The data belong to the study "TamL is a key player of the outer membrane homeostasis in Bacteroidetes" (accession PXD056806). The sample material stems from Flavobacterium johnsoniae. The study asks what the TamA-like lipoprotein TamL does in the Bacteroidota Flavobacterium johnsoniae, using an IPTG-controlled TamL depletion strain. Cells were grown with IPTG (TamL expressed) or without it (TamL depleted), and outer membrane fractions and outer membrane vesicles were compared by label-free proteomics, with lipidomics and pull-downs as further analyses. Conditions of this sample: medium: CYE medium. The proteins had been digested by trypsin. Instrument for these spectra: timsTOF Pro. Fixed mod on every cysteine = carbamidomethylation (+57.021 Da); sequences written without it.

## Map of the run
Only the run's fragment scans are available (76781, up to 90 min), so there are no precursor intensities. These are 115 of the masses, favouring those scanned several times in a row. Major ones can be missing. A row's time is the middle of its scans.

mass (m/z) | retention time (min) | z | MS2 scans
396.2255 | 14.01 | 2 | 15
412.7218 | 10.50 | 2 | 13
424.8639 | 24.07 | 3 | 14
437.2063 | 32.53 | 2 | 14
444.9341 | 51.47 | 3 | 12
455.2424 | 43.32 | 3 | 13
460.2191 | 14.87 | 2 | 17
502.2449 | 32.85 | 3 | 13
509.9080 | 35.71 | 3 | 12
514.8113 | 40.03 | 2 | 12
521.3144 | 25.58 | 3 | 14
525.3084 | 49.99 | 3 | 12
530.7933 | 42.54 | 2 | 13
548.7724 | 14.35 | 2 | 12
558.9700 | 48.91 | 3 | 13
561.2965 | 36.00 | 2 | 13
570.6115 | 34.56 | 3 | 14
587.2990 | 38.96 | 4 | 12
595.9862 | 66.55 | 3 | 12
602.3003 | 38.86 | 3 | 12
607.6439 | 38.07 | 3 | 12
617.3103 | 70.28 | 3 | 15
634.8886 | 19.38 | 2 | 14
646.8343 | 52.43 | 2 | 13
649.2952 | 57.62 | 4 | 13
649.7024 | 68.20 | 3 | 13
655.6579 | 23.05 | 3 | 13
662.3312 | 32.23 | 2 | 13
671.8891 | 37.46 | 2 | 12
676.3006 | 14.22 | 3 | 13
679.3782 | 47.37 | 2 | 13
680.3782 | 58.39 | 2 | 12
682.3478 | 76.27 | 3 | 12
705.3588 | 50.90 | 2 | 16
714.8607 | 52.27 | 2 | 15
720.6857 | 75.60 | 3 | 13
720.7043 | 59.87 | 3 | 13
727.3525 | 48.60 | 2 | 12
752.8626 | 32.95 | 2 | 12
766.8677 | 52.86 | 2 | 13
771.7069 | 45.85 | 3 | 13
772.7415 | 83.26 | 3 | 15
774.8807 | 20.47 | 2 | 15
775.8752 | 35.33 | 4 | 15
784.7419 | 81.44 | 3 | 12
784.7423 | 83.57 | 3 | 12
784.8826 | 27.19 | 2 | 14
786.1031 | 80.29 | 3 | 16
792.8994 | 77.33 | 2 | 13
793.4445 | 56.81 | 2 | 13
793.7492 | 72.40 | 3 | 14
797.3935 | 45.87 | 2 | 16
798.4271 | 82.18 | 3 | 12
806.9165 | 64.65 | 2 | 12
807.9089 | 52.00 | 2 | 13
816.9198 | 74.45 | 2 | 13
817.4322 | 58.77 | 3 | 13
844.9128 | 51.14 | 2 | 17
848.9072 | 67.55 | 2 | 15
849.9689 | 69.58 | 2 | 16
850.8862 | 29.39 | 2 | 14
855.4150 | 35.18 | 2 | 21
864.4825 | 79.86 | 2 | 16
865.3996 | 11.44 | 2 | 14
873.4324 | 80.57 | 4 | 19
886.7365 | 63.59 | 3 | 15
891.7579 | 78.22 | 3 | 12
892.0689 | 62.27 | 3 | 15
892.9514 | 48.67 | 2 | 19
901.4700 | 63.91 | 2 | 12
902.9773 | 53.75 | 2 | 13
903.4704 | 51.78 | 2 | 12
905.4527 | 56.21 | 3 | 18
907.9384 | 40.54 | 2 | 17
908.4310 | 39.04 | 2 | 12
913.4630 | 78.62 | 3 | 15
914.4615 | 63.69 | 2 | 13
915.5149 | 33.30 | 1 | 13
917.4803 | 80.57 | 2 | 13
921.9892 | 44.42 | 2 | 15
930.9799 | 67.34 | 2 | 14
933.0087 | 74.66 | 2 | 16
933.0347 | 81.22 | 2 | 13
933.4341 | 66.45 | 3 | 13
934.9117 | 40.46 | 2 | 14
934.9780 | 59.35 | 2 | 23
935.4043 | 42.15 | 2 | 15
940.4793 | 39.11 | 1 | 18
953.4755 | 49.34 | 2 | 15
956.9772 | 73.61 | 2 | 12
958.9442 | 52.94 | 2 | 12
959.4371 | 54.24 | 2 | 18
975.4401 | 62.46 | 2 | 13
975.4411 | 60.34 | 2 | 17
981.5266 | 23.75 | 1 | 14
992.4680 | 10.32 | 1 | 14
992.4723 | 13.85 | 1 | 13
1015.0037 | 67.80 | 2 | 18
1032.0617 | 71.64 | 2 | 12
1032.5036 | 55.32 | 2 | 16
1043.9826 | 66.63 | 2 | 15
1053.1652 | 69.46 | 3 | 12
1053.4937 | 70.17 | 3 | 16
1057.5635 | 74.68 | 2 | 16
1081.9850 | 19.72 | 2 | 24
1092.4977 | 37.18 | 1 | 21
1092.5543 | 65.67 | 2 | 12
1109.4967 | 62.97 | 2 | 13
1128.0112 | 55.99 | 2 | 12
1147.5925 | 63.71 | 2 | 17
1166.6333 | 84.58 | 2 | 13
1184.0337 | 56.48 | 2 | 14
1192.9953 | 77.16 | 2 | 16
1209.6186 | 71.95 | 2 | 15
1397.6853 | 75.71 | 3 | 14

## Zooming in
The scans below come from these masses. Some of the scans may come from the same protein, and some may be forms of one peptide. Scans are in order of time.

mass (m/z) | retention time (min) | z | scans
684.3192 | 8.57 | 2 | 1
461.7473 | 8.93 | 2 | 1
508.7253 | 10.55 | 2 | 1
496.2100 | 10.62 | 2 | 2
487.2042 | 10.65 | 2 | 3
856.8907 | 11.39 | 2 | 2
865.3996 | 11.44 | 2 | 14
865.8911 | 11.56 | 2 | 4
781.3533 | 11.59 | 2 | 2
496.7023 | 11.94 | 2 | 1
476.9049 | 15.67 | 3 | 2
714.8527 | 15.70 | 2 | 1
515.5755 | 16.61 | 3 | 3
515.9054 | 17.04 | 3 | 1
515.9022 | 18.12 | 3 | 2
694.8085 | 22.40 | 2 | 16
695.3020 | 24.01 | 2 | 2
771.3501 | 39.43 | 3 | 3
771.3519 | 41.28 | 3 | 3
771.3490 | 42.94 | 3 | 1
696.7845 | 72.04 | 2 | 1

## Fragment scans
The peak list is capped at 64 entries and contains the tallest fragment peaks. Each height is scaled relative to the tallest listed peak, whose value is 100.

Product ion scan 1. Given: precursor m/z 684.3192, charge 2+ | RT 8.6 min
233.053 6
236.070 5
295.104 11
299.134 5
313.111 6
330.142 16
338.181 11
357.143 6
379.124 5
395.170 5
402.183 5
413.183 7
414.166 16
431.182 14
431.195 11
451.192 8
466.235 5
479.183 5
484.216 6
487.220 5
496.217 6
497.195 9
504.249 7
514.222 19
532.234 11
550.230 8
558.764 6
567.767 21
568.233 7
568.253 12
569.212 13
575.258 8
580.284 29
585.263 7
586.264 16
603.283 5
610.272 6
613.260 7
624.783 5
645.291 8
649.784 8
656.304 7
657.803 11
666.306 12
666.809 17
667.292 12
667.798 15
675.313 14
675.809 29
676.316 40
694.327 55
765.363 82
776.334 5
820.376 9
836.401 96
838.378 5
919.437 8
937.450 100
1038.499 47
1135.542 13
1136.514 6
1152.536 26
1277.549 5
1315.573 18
Shortlist:
  TNNTTAANNQYR	0.99
From: Vitellogenin II (SAMN05444388_102518, A0A1M5JG88)
Matched peaks:
y8+	937.450
y7+	836.401
y6+	765.363
y5+	694.327
y9+	1038.499
parent-NH3++ 13C	676.316
y4+	580.284
parent-NH3++	675.809
y10+	1152.536
y10-H2O++	567.767
b5-H2O+	514.222
b4-NH3+	414.166
b3+	330.142
parent-H2O++	675.313
b4+	431.182
y10-NH3++	568.253
y2+	338.181
b5+	532.234
y8-H2O+	919.437
b4-H2O+	413.183
b7-H2O+	656.304
b6-H2O+	585.263
b3-NH3+	313.111
y3+	466.235
y11-H2O++	624.783
b6+	603.283

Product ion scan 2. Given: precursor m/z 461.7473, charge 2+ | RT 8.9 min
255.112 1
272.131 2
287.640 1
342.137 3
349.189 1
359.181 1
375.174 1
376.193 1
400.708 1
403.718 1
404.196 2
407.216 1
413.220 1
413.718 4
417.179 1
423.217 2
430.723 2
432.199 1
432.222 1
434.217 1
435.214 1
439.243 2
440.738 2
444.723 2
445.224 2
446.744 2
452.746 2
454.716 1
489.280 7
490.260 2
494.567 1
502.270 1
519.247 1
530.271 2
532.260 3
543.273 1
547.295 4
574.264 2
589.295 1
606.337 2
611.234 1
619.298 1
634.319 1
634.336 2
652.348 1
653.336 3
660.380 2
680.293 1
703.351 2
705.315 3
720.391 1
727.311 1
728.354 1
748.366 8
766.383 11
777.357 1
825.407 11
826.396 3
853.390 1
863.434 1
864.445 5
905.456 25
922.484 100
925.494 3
Shortlist:
  RNYLSNR	0.99
From: Vitellogenin II (SAMN05444388_102518, A0A1M5JG88)
Matched peaks:
parent+	922.484
y6+	766.383
b6+	748.366
y4+	489.280
b4+	547.295
y2-NH3+	272.131
parent-H2O++	452.746
a5+	606.337
b4-NH3+	530.271
b5+	634.336
b3+	434.217
y3+	376.193
y5+	652.348

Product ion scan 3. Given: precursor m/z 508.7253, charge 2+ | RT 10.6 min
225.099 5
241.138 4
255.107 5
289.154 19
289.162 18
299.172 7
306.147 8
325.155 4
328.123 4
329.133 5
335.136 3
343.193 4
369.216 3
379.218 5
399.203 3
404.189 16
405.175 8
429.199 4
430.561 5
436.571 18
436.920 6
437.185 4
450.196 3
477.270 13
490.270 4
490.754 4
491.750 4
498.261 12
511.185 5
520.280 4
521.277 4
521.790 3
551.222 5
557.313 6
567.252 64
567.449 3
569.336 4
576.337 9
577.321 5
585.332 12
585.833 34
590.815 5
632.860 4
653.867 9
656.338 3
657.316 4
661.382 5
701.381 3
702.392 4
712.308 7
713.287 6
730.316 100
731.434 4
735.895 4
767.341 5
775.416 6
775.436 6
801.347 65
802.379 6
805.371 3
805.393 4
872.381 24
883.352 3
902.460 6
Shortlist:
  GSAAYYN[Deamidated]NR	0.98
From: Vitellogenin II (SAMN05444388_102518, A0A1M5JG88)
Matched peaks:
y5+	730.316
y6+	801.347
y4+	567.252
y7+	872.381
y2+	289.162
y3+	404.189
internal AAY	306.147
y5-NH3+	713.287
b5+	450.196

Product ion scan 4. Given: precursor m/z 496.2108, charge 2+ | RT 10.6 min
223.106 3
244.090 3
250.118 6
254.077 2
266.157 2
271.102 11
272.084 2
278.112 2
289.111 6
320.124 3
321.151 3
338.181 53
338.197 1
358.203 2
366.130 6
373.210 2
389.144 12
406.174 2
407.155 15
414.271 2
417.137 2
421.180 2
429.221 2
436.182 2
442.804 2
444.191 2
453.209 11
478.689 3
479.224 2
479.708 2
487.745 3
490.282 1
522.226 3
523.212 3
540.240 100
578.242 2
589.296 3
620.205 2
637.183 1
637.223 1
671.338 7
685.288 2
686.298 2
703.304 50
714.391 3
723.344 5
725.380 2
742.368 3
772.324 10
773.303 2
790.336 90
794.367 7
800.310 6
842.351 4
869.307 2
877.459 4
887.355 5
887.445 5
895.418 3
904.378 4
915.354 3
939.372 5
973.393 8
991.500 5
Shortlist:
  SNSYSDYR	0.99
From: Vitellogenin II (SAMN05444388_102518, A0A1M5JG88)
Matched peaks:
y4+	540.240
y6+	790.336
y2+	338.181
y5+	703.304
b3-H2O+	271.102
y3+	453.209
y6-H2O+	772.324
b3+	289.111
internal YSD	366.130
y7-NH3+	887.355
y7+	904.378
y4-NH3+	523.212
y4-H2O+	522.226
y6-NH3+	773.303
y5-H2O+	685.288
b3-NH3+	272.084
y3-NH3+	436.182

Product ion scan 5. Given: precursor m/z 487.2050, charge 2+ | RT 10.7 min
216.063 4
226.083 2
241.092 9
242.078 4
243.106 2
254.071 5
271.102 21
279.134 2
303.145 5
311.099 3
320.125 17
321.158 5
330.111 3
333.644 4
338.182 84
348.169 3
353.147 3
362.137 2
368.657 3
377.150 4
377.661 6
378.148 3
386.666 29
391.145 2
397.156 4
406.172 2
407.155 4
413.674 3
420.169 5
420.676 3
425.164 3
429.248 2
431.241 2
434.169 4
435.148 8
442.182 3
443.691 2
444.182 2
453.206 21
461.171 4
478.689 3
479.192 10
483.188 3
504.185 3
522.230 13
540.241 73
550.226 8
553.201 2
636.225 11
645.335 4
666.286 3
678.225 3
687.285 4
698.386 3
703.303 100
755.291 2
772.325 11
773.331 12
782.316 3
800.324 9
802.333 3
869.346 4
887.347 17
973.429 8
Against scan 4, this peptide measures about 18.01 Da lighter. Recurring here: scan 4's y2+, y3+, y4+ and y5+. Moved by the same mass: that scan's b3+ to 271.102, y6+ to 772.325.
Shortlist:
  SNS[Dehydrated]YSDYR	0.90
From: Vitellogenin II (SAMN05444388_102518, A0A1M5JG88)
Matched peaks:
y5+	703.303
y2+	338.182
y4+	540.241
y6++	386.666
b3+	271.102
y3+	453.206
internal S[Dehydrated]YS	320.125
y4-H2O+	522.230
y6+	772.325
b6+	636.225
internal S[Dehydrated]YSD	435.148
y6-H2O++	377.661
y2-NH3+	321.158
y7-NH3+	869.346
b4+	434.169
parent-NH3++	478.689
y6-NH3++	378.148
y7++	443.691
a3+	243.106
y6-NH3+	755.291
a4+	406.172

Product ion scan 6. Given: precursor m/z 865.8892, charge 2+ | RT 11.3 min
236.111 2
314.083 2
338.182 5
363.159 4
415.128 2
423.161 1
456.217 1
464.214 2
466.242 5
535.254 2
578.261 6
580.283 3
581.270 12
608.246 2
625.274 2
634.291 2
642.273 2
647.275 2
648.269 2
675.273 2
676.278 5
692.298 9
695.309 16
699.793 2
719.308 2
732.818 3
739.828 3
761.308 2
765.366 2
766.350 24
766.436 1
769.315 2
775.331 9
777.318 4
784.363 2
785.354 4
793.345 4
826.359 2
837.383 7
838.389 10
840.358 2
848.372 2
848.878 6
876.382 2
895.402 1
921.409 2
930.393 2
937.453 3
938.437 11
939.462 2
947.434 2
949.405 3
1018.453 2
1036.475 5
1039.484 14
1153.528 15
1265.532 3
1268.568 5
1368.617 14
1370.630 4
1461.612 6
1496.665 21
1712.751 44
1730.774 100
Shortlist:
  YAQTNNTTAANN[Deamidated]QYR	0.80
  YAQTNNTTAAN[Deamidated]NQYR	0.15
From: Vitellogenin II (SAMN05444388_102518, A0A1M5JG88)
Matched peaks for the first candidate:
parent+	1730.774
y6+	766.350
y13+	1496.665
y5+	695.309
y10+	1153.528
y9+	1039.484
y12+	1368.617
y4+	581.270
y8+	938.437
b7-H2O+	775.331
b6+	692.298
y7+	837.383
b5+	578.261
y2+	338.182
y3+	466.242
b10+	1036.475
b3+	363.159
b7+	793.345
b12+	1265.532
y13-H2O++	739.828
y14++	784.363
b4+	464.214
y8-NH3+	921.409
y11-H2O++	625.274
b6-NH3+	675.273
b10-H2O+	1018.453
b8-H2O+	876.382
y11++	634.291
b9-H2O+	947.434

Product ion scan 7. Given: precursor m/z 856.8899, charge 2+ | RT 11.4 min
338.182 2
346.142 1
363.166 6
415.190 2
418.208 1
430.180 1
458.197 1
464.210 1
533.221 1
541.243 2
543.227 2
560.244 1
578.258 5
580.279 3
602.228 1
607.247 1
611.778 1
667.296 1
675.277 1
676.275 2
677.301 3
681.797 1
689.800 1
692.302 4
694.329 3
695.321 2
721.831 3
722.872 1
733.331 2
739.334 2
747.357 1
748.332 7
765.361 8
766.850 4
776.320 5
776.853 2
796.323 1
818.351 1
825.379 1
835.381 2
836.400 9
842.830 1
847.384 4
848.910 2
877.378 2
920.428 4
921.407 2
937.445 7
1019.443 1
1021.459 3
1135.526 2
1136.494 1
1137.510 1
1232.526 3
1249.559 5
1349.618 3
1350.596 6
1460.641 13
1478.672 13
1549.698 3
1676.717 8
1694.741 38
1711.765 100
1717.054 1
Shortlist:
  YAQTNN[Ammonia-loss]TTAANNQYR	0.30
From: Vitellogenin II (SAMN05444388_102518, A0A1M5JG88), if the peptide is right
Matched peaks:
y13+	1478.672
y13-H2O+	1460.641
y7+	836.400
y6+	765.361
y8+	937.445
y6-NH3+	748.332
b3+	363.166
y12+	1350.596
b5+	578.258
b7+	776.320
y11+	1249.559
y14-NH3++	766.850
y8-NH3+	920.428
y9-NH3+	1021.459
y5+	694.329
y14+	1549.698
y5-NH3+	677.301
y11-NH3+	1232.526
y4+	580.279
b8+	877.378
y10+	1135.526
internal AQTN	415.190
y2+	338.182
b4+	464.210
b6+	675.277
b3-NH3+	346.142
b10+	1019.443
b5-H2O+	560.244
y12-NH3++	667.296

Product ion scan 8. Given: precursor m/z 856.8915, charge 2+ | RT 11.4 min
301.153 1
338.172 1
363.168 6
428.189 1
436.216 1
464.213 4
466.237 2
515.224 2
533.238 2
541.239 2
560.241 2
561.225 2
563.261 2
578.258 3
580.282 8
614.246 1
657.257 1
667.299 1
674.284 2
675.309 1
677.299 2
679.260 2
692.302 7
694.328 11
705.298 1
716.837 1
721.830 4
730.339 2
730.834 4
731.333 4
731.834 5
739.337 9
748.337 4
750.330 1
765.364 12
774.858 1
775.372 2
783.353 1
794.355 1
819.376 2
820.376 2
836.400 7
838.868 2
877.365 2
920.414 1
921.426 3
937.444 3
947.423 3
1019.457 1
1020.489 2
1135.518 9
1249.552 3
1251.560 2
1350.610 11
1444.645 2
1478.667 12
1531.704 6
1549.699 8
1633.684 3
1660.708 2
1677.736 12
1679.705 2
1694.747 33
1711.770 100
Relative to scan 1, the neutral mass is about 345.14 Da heavier. Shared peaks include that scan's y3+, y4+, y5+, y6+, y7+ and y8+. Moved by the same mass: that scan's b5+ to 877.365 (b8+ here).
Shortlist:
  YAQTNN[Ammonia-loss]TTAANNQYR	0.70
From: Vitellogenin II (SAMN05444388_102518, A0A1M5JG88), if the peptide is right
Matched peaks:
y13+	1478.667
y6+	765.364
y5+	694.328
y12+	1350.610
y10+	1135.518
y4+	580.282
y14+	1549.699
y7+	836.400
b3+	363.168
y14-H2O+	1531.704
y13-NH3++ 13C	731.834
b4+	464.213
y13-H2O++	730.834
y13-NH3++	731.333
y6-NH3+	748.337
y8+	937.444
b5+	578.258
y11+	1249.552
y9-H2O+	1020.489
b5-NH3+	561.225
b5-H2O+	560.241
y5-NH3+	677.299
y3+	466.237
y7-NH3+	819.376
b8+	877.365
y4-NH3+	563.261
a4+	436.216
internal AQT	301.153
b6-H2O+	657.257
y12-NH3++	667.299
internal ANNQ	428.189
y8-NH3+	920.414
b10+	1019.457

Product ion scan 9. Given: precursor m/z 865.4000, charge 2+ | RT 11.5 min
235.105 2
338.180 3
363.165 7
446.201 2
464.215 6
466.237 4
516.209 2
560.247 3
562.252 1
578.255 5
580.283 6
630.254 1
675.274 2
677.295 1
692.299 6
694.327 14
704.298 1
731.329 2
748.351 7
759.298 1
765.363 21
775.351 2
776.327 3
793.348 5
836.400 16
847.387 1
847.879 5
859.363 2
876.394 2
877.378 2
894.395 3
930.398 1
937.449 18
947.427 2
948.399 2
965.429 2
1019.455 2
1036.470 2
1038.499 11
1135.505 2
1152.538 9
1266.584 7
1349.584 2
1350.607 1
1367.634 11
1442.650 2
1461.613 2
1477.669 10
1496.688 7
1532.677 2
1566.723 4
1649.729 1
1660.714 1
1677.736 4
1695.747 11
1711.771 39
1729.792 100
Against scan 1, the neutral mass is about 362.16 Da heavier. Shared peaks include that scan's y3+, y4+, y5+, y6+, y7+, y8+, y9+ and y10+. Moved by the same mass: scan 1's b3+ to 692.299 (b6+ here), b4+ to 793.348 (b7+ here), b5+ to 894.395 (b8+ here), b6+ to 965.429 (b9+ here).
Shortlist:
  YAQTNNTTAANNQYR	0.99
From: Vitellogenin II (SAMN05444388_102518, A0A1M5JG88)
Matched peaks:
parent+	1729.792
y6+	765.363
y8+	937.449
y7+	836.400
y5+	694.327
y12+	1367.634
y9+	1038.499
y13-H2O+	1477.669
y10+	1152.538
y13++	748.351
b3+	363.165
y11+	1266.584
b6+	692.299
b4+	464.215
y4+	580.283
b5+	578.255
b7+	793.348
y3+	466.237
y14+	1566.723
b8+	894.395
y2+	338.180
b7-NH3+	776.327
b5-H2O+	560.247
b6-NH3+	675.274
b9+	965.429
b8-NH3+	877.378
b2+	235.105
b9-H2O+	947.427
b9-NH3+	948.399
b4-H2O+	446.201
b10-NH3+	1019.455
b8-H2O+	876.394
y10-NH3+	1135.505
b10+	1036.470
y12-NH3+	1350.607
y5-NH3+	677.295

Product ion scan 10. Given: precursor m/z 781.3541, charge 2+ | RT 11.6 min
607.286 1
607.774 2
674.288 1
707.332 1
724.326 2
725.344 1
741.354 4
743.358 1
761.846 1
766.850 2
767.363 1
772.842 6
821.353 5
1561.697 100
Shortlist:
  NSFSNRN[Deamidated]SYTTNR	0.75
  NSFSN[Deamidated]RNSYTTNR	0.10
From: Vitellogenin II (SAMN05444388_102518, A0A1M5JG88)
Matched peaks for the first candidate:
parent+	1561.697
parent-NH3++	772.842
b7+	821.353
y6+	741.354
y12++	724.326
y10++	607.286

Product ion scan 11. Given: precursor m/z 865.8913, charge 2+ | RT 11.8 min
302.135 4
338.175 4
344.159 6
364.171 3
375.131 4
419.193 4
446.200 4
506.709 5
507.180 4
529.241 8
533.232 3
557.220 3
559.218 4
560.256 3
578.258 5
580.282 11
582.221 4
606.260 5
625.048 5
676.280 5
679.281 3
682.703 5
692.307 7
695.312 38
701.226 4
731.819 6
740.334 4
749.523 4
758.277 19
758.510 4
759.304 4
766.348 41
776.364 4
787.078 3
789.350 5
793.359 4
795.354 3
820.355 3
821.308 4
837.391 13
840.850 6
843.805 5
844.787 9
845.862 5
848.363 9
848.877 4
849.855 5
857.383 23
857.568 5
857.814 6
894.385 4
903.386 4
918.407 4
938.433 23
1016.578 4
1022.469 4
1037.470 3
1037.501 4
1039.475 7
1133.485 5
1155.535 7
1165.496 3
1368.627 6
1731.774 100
Against scan 9, the neutral mass is about 0.98 Da heavier. Recurring here: that scan's b5+, b6+, b7+, b8+ and y4+. Moved by the same mass: that scan's y5+ to 695.312, y6+ to 766.348, y7+ to 837.391, y8+ to 938.433, y9+ to 1039.475.
Shortlist:
  YAQTNNTTAAN[Deamidated]NQYR	0.95
From: Vitellogenin II (SAMN05444388_102518, A0A1M5JG88)
Matched peaks:
y6+	766.348
y5+	695.312
y8+	938.433
parent-NH3++	857.383
y7+	837.391
y4+	580.282
b6+	692.307
y9+	1039.475
internal QTN	344.159
y12+	1368.627
b5+	578.258
b11-H2O+	1133.485
y7++	419.193
b8+	894.385
b4-H2O+	446.200
y13-NH3++	740.334
y9-NH3+	1022.469
b7+	793.359
b5-H2O+	560.256
y7-NH3+	820.355

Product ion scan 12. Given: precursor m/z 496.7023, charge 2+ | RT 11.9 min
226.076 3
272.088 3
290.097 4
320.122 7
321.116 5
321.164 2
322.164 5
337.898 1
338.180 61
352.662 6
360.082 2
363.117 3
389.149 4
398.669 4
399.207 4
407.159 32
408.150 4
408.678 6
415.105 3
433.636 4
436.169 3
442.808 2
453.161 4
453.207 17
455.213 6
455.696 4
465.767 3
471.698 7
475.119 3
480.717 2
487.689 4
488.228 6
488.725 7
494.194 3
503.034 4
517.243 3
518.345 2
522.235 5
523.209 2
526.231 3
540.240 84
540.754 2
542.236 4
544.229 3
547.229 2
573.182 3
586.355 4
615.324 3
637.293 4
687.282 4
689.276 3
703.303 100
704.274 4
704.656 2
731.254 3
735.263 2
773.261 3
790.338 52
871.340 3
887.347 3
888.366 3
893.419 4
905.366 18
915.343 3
Against scan 4, the neutral mass is about 0.98 Da heavier. The peaks in common include that scan's y2+, y3+, y4+, y5+ and y6+. Moved by the same mass: that scan's b3+ to 290.097, y7+ to 905.366.
Shortlist:
  SN[Deamidated]SYSDYR	0.99
From: Vitellogenin II (SAMN05444388_102518, A0A1M5JG88)
Matched peaks:
y5+	703.303
y4+	540.240
y2+	338.180
y6+	790.338
y7+	905.366
y3+	453.207
y4-H2O+	522.235
b3+	290.097
b4+	453.161
parent-H2O++	487.689
y7-H2O+	887.347
b3-H2O+	272.088
y4-NH3+	523.209

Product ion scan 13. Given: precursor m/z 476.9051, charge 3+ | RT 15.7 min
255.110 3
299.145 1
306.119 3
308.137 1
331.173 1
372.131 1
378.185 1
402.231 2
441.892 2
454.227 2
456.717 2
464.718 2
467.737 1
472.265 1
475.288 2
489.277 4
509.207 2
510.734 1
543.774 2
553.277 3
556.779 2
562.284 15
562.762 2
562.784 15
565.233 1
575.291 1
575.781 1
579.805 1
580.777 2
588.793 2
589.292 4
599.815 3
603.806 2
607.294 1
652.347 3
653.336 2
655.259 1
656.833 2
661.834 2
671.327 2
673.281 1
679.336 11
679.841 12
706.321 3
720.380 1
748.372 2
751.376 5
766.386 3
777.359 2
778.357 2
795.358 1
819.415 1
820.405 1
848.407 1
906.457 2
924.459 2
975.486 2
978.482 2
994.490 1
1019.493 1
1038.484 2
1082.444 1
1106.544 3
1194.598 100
Compared with scan 2, this peptide measures about 506.21 Da heavier. The peaks in common include that scan's y4+, y5+ and y6+.
Shortlist:
  AYASNRNYLSNR	0.99
From: Vitellogenin II (SAMN05444388_102518, A0A1M5JG88)
Matched peaks:
y10+	1194.598
y9++ 13C	562.784
y9++	562.284
y11++ 13C	679.841
y11++	679.336
y4+	489.277
y10-NH3++	589.292
y6+	766.386
y9-H2O++	553.277
y5+	652.347
y9-NH3+	1106.544
y10-H2O++	588.793
b7+	777.359
y6-H2O+	748.372
y8-NH3+	1019.493

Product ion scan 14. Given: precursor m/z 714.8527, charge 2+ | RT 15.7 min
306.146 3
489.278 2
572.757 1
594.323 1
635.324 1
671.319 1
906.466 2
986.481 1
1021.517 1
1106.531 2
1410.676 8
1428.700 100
Shortlist:
  AYASNRNYLSNR	0.60
From: Vitellogenin II (SAMN05444388_102518, A0A1M5JG88), if the peptide is right
Matched peaks:
parent+	1428.700
b3+	306.146
y9-NH3+	1106.531
y4+	489.278
y5-NH3+	635.324

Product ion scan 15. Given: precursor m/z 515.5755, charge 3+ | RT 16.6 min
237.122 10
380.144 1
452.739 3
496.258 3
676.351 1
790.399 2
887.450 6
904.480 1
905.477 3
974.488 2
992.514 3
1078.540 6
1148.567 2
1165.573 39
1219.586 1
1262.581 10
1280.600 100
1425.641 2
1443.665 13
Shortlist:
  TYDSSSPNFTNRR	0.99
From: Vitellogenin II (SAMN05444388_102518, A0A1M5JG88)
Matched peaks:
y11+	1280.600
y10+	1165.573
y12+	1443.665
y11-H2O+	1262.581
a2+	237.122
y7-NH3+	887.450
y9+	1078.540
y7++	452.739
y8++	496.258
y8-NH3+	974.488
y12-H2O+	1425.641
y6-NH3+	790.399
y7+	904.480
y5-NH3+	676.351
b3+	380.144

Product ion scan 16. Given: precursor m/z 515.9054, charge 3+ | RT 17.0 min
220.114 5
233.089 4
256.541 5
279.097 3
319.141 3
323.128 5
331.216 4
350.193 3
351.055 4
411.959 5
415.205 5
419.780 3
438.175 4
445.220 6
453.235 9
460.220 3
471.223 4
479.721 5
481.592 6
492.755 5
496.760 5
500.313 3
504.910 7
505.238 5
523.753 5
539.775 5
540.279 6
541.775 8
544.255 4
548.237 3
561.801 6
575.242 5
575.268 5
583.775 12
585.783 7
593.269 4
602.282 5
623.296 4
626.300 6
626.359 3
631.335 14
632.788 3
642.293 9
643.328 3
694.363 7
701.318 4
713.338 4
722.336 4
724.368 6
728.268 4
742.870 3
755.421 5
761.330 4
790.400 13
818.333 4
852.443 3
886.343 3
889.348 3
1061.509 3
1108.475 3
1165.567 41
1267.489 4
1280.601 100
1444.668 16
Shortlist: unassigned

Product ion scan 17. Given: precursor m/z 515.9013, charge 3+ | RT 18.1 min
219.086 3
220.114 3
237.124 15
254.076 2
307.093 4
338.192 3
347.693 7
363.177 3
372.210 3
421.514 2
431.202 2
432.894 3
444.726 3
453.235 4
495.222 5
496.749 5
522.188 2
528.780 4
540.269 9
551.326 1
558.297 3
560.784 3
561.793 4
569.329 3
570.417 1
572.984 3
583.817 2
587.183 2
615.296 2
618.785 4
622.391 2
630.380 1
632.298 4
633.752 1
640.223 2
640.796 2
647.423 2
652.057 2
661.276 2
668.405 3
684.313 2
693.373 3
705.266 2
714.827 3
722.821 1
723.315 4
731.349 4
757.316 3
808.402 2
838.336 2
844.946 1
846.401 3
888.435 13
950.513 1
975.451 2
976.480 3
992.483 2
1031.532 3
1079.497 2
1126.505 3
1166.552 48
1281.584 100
Compared with scan 15, the neutral mass is about 0.98 Da heavier. Moved by the same mass, divided by the ion's charge: that scan's y7++ to 453.235, y8++ to 496.749, y10+ to 1166.552, y11+ to 1281.584.
Shortlist:
  TYDSSSPN[Deamidated]FTNRR	0.75
  TYDSSSPNFTN[Deamidated]RR	0.20
From: Vitellogenin II (SAMN05444388_102518, A0A1M5JG88)
Matched peaks for the first candidate:
y11+	1281.584
y10+	1166.552
a2+	237.124
y7-NH3+	888.435
y9++	540.269
y8++	496.749
y11-H2O++	632.298
internal PN[Deamidated]FTNR	731.349
y7++	453.235
y5-H2O++	338.192
y7-NH3++	444.726
y5+	693.373
y8+	992.483
y6+	808.402
y8-NH3+	975.451
y12++	722.821

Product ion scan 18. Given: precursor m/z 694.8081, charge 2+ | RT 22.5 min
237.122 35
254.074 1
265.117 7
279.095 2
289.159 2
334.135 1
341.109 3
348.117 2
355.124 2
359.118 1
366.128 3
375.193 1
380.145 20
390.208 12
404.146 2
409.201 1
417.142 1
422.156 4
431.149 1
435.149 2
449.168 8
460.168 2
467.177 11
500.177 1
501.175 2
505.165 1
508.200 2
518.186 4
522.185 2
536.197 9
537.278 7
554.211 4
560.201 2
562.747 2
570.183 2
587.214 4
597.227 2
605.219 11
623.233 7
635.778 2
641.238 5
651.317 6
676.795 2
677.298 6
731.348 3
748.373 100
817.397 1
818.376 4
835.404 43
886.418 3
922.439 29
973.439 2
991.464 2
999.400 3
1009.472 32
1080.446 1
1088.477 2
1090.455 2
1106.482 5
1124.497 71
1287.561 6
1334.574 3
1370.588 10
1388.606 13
Relative to scan 15, the neutral mass is about 156.10 Da lighter. Recurring here: scan 15's b3+. Shifted by that mass: scan 15's y7+ to 748.373 (y6+ here), y9+ to 922.439 (y8+ here), y10+ to 1009.472 (y9+ here), y11+ to 1124.497 (y10+ here), y12+ to 1287.561 (y11+ here).
Shortlist:
  TYDSSSPNFTNR	0.99
From: Vitellogenin II (SAMN05444388_102518, A0A1M5JG88)
Matched peaks:
y6+	748.373
y10+	1124.497
y7+	835.404
a2+	237.122
y9+	1009.472
y8+	922.439
b3+	380.145
parent+	1388.606
y3+	390.208
b4+	467.177
b5-H2O+	536.197
b4-H2O+	449.168
b2+	265.117
b6-H2O+	623.233
y4+	537.278
y5+	651.317
y11+	1287.561
y10-H2O+	1106.482
b6+	641.238
b5+	554.211
y7-NH3+	818.376
internal YDS	366.128
b9+	999.400
y6-NH3+	731.348
y9-H2O+	991.464
internal YD	279.095
y2+	289.159
internal YDS-H2O	348.117
y10++	562.747
y11-NH3++	635.778
y7-H2O+	817.397
y7-H2O++	409.201

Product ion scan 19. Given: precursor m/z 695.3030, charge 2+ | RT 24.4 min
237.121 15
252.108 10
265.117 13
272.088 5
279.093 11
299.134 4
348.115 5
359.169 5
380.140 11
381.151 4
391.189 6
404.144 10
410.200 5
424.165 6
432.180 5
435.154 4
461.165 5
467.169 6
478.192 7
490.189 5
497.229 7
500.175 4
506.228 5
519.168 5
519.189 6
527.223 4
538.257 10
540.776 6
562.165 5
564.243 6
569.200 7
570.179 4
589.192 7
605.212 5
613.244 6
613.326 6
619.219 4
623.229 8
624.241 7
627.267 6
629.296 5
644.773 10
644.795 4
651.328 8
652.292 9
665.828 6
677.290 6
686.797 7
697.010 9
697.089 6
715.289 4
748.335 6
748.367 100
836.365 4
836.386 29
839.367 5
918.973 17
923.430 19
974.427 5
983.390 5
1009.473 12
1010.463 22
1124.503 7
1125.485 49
Against scan 18, the neutral mass is about 0.99 Da heavier. Recurring here: scan 18's b2+, b3+ and b4+. Shifted by that mass: that scan's y3+ to 391.189, y4+ to 538.257, y5+ to 652.292, y7+ to 836.386, y8+ to 923.430.
Shortlist:
  TYDSSSPNFTN[Deamidated]R	0.90
From: Vitellogenin II (SAMN05444388_102518, A0A1M5JG88)
Matched peaks:
y10+	1125.485
y7+	836.386
y9+	1010.463
y8+	923.430
a2+	237.121
b2+	265.117
b3+	380.140
y11++	644.773
y4+	538.257
y5+	652.292
b6-H2O+	623.229
parent-NH3++	686.797
internal NFTN[Deamidated]	478.192
b4+	467.169
y3+	391.189
internal PNF	359.169
internal SPN	299.134

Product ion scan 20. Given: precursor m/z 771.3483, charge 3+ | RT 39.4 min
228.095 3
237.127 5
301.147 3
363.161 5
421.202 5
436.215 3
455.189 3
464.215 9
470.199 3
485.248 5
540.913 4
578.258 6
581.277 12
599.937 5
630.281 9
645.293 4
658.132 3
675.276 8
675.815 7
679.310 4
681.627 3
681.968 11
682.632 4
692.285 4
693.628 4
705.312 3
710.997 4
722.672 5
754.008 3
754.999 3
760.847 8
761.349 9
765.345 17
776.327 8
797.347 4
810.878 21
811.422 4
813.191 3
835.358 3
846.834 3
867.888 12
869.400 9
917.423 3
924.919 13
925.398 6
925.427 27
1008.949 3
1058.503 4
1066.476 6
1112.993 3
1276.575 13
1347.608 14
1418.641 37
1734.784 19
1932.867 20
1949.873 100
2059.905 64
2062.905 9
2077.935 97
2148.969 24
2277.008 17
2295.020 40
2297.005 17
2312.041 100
Against scan 11, the neutral mass is about 581.26 Da heavier. Shared peaks include scan 11's b5+. Moved by the same mass: that scan's y5+ to 1276.575 (y9+ here), y6+ to 1347.608 (y10+ here), y7+ to 1418.641 (y11+ here), y12+ to 1949.873 (y16+ here).
Shortlist:
  YAQTNNTTAAN[Deamidated]NQYRDYFR	0.90
From: Vitellogenin II (SAMN05444388_102518, A0A1M5JG88)
Matched peaks:
y16+	1949.873
parent+	2312.041
y17+	2077.935
y17-H2O+	2059.905
y11+	1418.641
y15++ 13C	925.427
y18+	2148.969
y13++	810.878
y16-NH3+	1932.867
y14+	1734.784
parent-H2O+++	765.345
y10+	1347.608
y9+	1276.575
y15++	924.919
y8++	581.277
y14++	867.888
b4+	464.215
y9-NH3++	630.281
b6-NH3+	675.276
b7-NH3+	776.327
b5+	578.258
y18-NH3++	1066.476
b3+	363.161
y3+	485.248

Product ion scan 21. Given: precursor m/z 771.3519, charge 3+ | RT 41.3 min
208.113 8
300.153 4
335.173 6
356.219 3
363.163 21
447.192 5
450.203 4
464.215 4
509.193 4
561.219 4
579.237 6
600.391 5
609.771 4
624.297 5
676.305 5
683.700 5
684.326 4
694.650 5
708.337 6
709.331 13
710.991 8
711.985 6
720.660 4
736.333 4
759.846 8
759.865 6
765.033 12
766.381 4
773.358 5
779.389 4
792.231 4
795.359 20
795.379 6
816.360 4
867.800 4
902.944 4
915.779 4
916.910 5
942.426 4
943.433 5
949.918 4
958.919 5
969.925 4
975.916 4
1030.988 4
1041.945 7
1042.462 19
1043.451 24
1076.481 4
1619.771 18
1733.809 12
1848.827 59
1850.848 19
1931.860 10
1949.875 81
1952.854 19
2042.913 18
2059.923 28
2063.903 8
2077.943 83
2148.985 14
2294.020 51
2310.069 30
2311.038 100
Shortlist:
  YAQTNNTTAANNQYRDYFR picked at isotope +1	0.30
  YAQTN[Deamidated]NTTAANNQYRDYFR	0.25
From: Vitellogenin II (SAMN05444388_102518, A0A1M5JG88), if the peptide is right
Matched peaks for the first candidate:
y17-NH3+	2059.923
b3+	363.163
y13+	1619.771
y11++	709.331
y14+	1733.809
y16-NH3+	1931.860
a3+	335.173
y12++	759.865
b4-NH3+	447.192
b4+	464.215
b5-NH3+	561.219

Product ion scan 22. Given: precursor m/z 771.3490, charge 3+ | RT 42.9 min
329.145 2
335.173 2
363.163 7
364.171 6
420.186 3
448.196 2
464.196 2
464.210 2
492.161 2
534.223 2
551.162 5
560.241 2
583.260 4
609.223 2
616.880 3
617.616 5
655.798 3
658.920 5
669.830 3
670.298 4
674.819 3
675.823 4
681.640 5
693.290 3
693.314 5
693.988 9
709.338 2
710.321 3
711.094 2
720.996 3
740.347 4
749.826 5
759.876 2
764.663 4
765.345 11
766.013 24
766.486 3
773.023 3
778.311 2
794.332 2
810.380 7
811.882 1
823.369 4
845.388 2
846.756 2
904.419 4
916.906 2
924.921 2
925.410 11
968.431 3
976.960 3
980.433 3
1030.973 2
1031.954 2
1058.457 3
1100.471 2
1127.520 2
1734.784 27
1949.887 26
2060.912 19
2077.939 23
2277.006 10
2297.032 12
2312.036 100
The same precursor as scan 20, but 4 min later. A modification may sit on another residue here, which would move the fragments between the two sites. Recurring here: scan 20's b3+, b4+, y14+, y15++, y16+ and y17+.
Shortlist:
  YAQTNN[Deamidated]TTAANNQYRDYFR	0.80
  YAQTN[Deamidated]NTTAANNQYRDYFR	0.10
From: Vitellogenin II (SAMN05444388_102518, A0A1M5JG88)
Matched peaks for the first candidate:
parent+	2312.036
y14+	1734.784
y16+	1949.887
y17+	2077.939
y17-NH3+	2060.912
parent-H2O+++	765.345
b3+	363.163
y13++	810.380
y17+++	693.314
y4-NH3+	583.260
b6+	693.290
a3+	335.173
y17-NH3++	1030.973
y15++	924.921
b5-H2O+	560.241
y11++	709.338
b4+	464.210
b7+	794.332

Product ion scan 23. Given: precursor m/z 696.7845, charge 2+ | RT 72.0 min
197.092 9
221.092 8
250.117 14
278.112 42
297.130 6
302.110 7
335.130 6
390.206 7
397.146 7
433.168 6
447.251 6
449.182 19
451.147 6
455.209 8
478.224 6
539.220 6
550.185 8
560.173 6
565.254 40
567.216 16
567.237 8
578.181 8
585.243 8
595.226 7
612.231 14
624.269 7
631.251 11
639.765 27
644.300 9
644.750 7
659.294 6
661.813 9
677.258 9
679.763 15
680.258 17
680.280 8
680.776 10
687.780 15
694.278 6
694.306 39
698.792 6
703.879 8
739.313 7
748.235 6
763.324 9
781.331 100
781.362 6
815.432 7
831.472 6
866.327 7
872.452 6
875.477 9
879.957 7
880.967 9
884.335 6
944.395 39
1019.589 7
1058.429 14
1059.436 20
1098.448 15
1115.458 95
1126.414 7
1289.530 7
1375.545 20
Shortlist:
  NYGNYSESDSTR	0.99
From: Vitellogenin II (SAMN05444388_102518, A0A1M5JG88)
Matched peaks:
y7+	781.331
y10+	1115.458
b2+	278.112
y5+	565.254
y6+	694.306
y8+	944.395
y11++	639.765
b4+	449.182
y10-NH3+	1098.448
parent-H2O++	687.780
a2+	250.117
y9+	1058.429
b5+	612.231
y11-NH3++	631.251
y7-H2O+	763.324
internal YG	221.092
b3+	335.130
y4+	478.224

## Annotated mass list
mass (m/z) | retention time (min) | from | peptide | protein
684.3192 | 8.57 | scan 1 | TNNTTAANNQYR | Vitellogenin II (A0A1M5JG88)
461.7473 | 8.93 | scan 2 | RNYLSNR | Vitellogenin II (A0A1M5JG88)
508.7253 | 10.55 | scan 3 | GSAAYYN[Deamidated]NR | Vitellogenin II (A0A1M5JG88)
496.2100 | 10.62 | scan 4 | SNSYSDYR | Vitellogenin II (A0A1M5JG88)
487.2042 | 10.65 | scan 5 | SNS[Dehydrated]YSDYR | Vitellogenin II (A0A1M5JG88)
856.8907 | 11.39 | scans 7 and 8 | YAQTNN[Ammonia-loss]TTAANNQYR (uncertain) | Vitellogenin II (A0A1M5JG88), if the peptide is right
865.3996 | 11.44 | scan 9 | YAQTNNTTAANNQYR | Vitellogenin II (A0A1M5JG88)
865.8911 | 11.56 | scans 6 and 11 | YAQTNNTTAAN[Deamidated]NQYR | Vitellogenin II (A0A1M5JG88)
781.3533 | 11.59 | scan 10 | NSFSNRN[Deamidated]SYTTNR (site uncertain) | Vitellogenin II (A0A1M5JG88)
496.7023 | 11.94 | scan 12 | SN[Deamidated]SYSDYR | Vitellogenin II (A0A1M5JG88)
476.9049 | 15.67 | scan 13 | AYASNRNYLSNR | Vitellogenin II (A0A1M5JG88)
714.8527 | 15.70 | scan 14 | AYASNRNYLSNR (uncertain) | Vitellogenin II (A0A1M5JG88), if the peptide is right
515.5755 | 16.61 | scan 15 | TYDSSSPNFTNRR | Vitellogenin II (A0A1M5JG88)
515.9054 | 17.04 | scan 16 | unassigned | -
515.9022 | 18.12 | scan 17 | TYDSSSPN[Deamidated]FTNRR (site uncertain) | Vitellogenin II (A0A1M5JG88)
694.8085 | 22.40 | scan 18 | TYDSSSPNFTNR | Vitellogenin II (A0A1M5JG88)
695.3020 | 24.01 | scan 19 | TYDSSSPNFTN[Deamidated]R | Vitellogenin II (A0A1M5JG88)
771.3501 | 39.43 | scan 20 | YAQTNNTTAAN[Deamidated]NQYRDYFR | Vitellogenin II (A0A1M5JG88)
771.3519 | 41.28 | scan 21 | YAQTNNTTAANNQYRDYFR picked at isotope +1 (only a guess) | Vitellogenin II (A0A1M5JG88), if the peptide is right
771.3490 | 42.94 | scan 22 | YAQTNN[Deamidated]TTAANNQYRDYFR (site uncertain) | Vitellogenin II (A0A1M5JG88)
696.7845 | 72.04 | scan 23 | NYGNYSESDSTR | Vitellogenin II (A0A1M5JG88)

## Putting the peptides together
- Scans 1, 2, 3, 4, 5, 6, 9, 10, 11, 12, 13, 15, 17, 18, 19, 20, 22 and 23: 11 peptides of Vitellogenin II (SAMN05444388_102518, A0A1M5JG88). These scans cover residues 49-67, 84-95, 188-196, 203-214, 221-233, 239-246 and 255-267 of its 343 residues. Scans 7, 8, 14 and 21 may belong here too.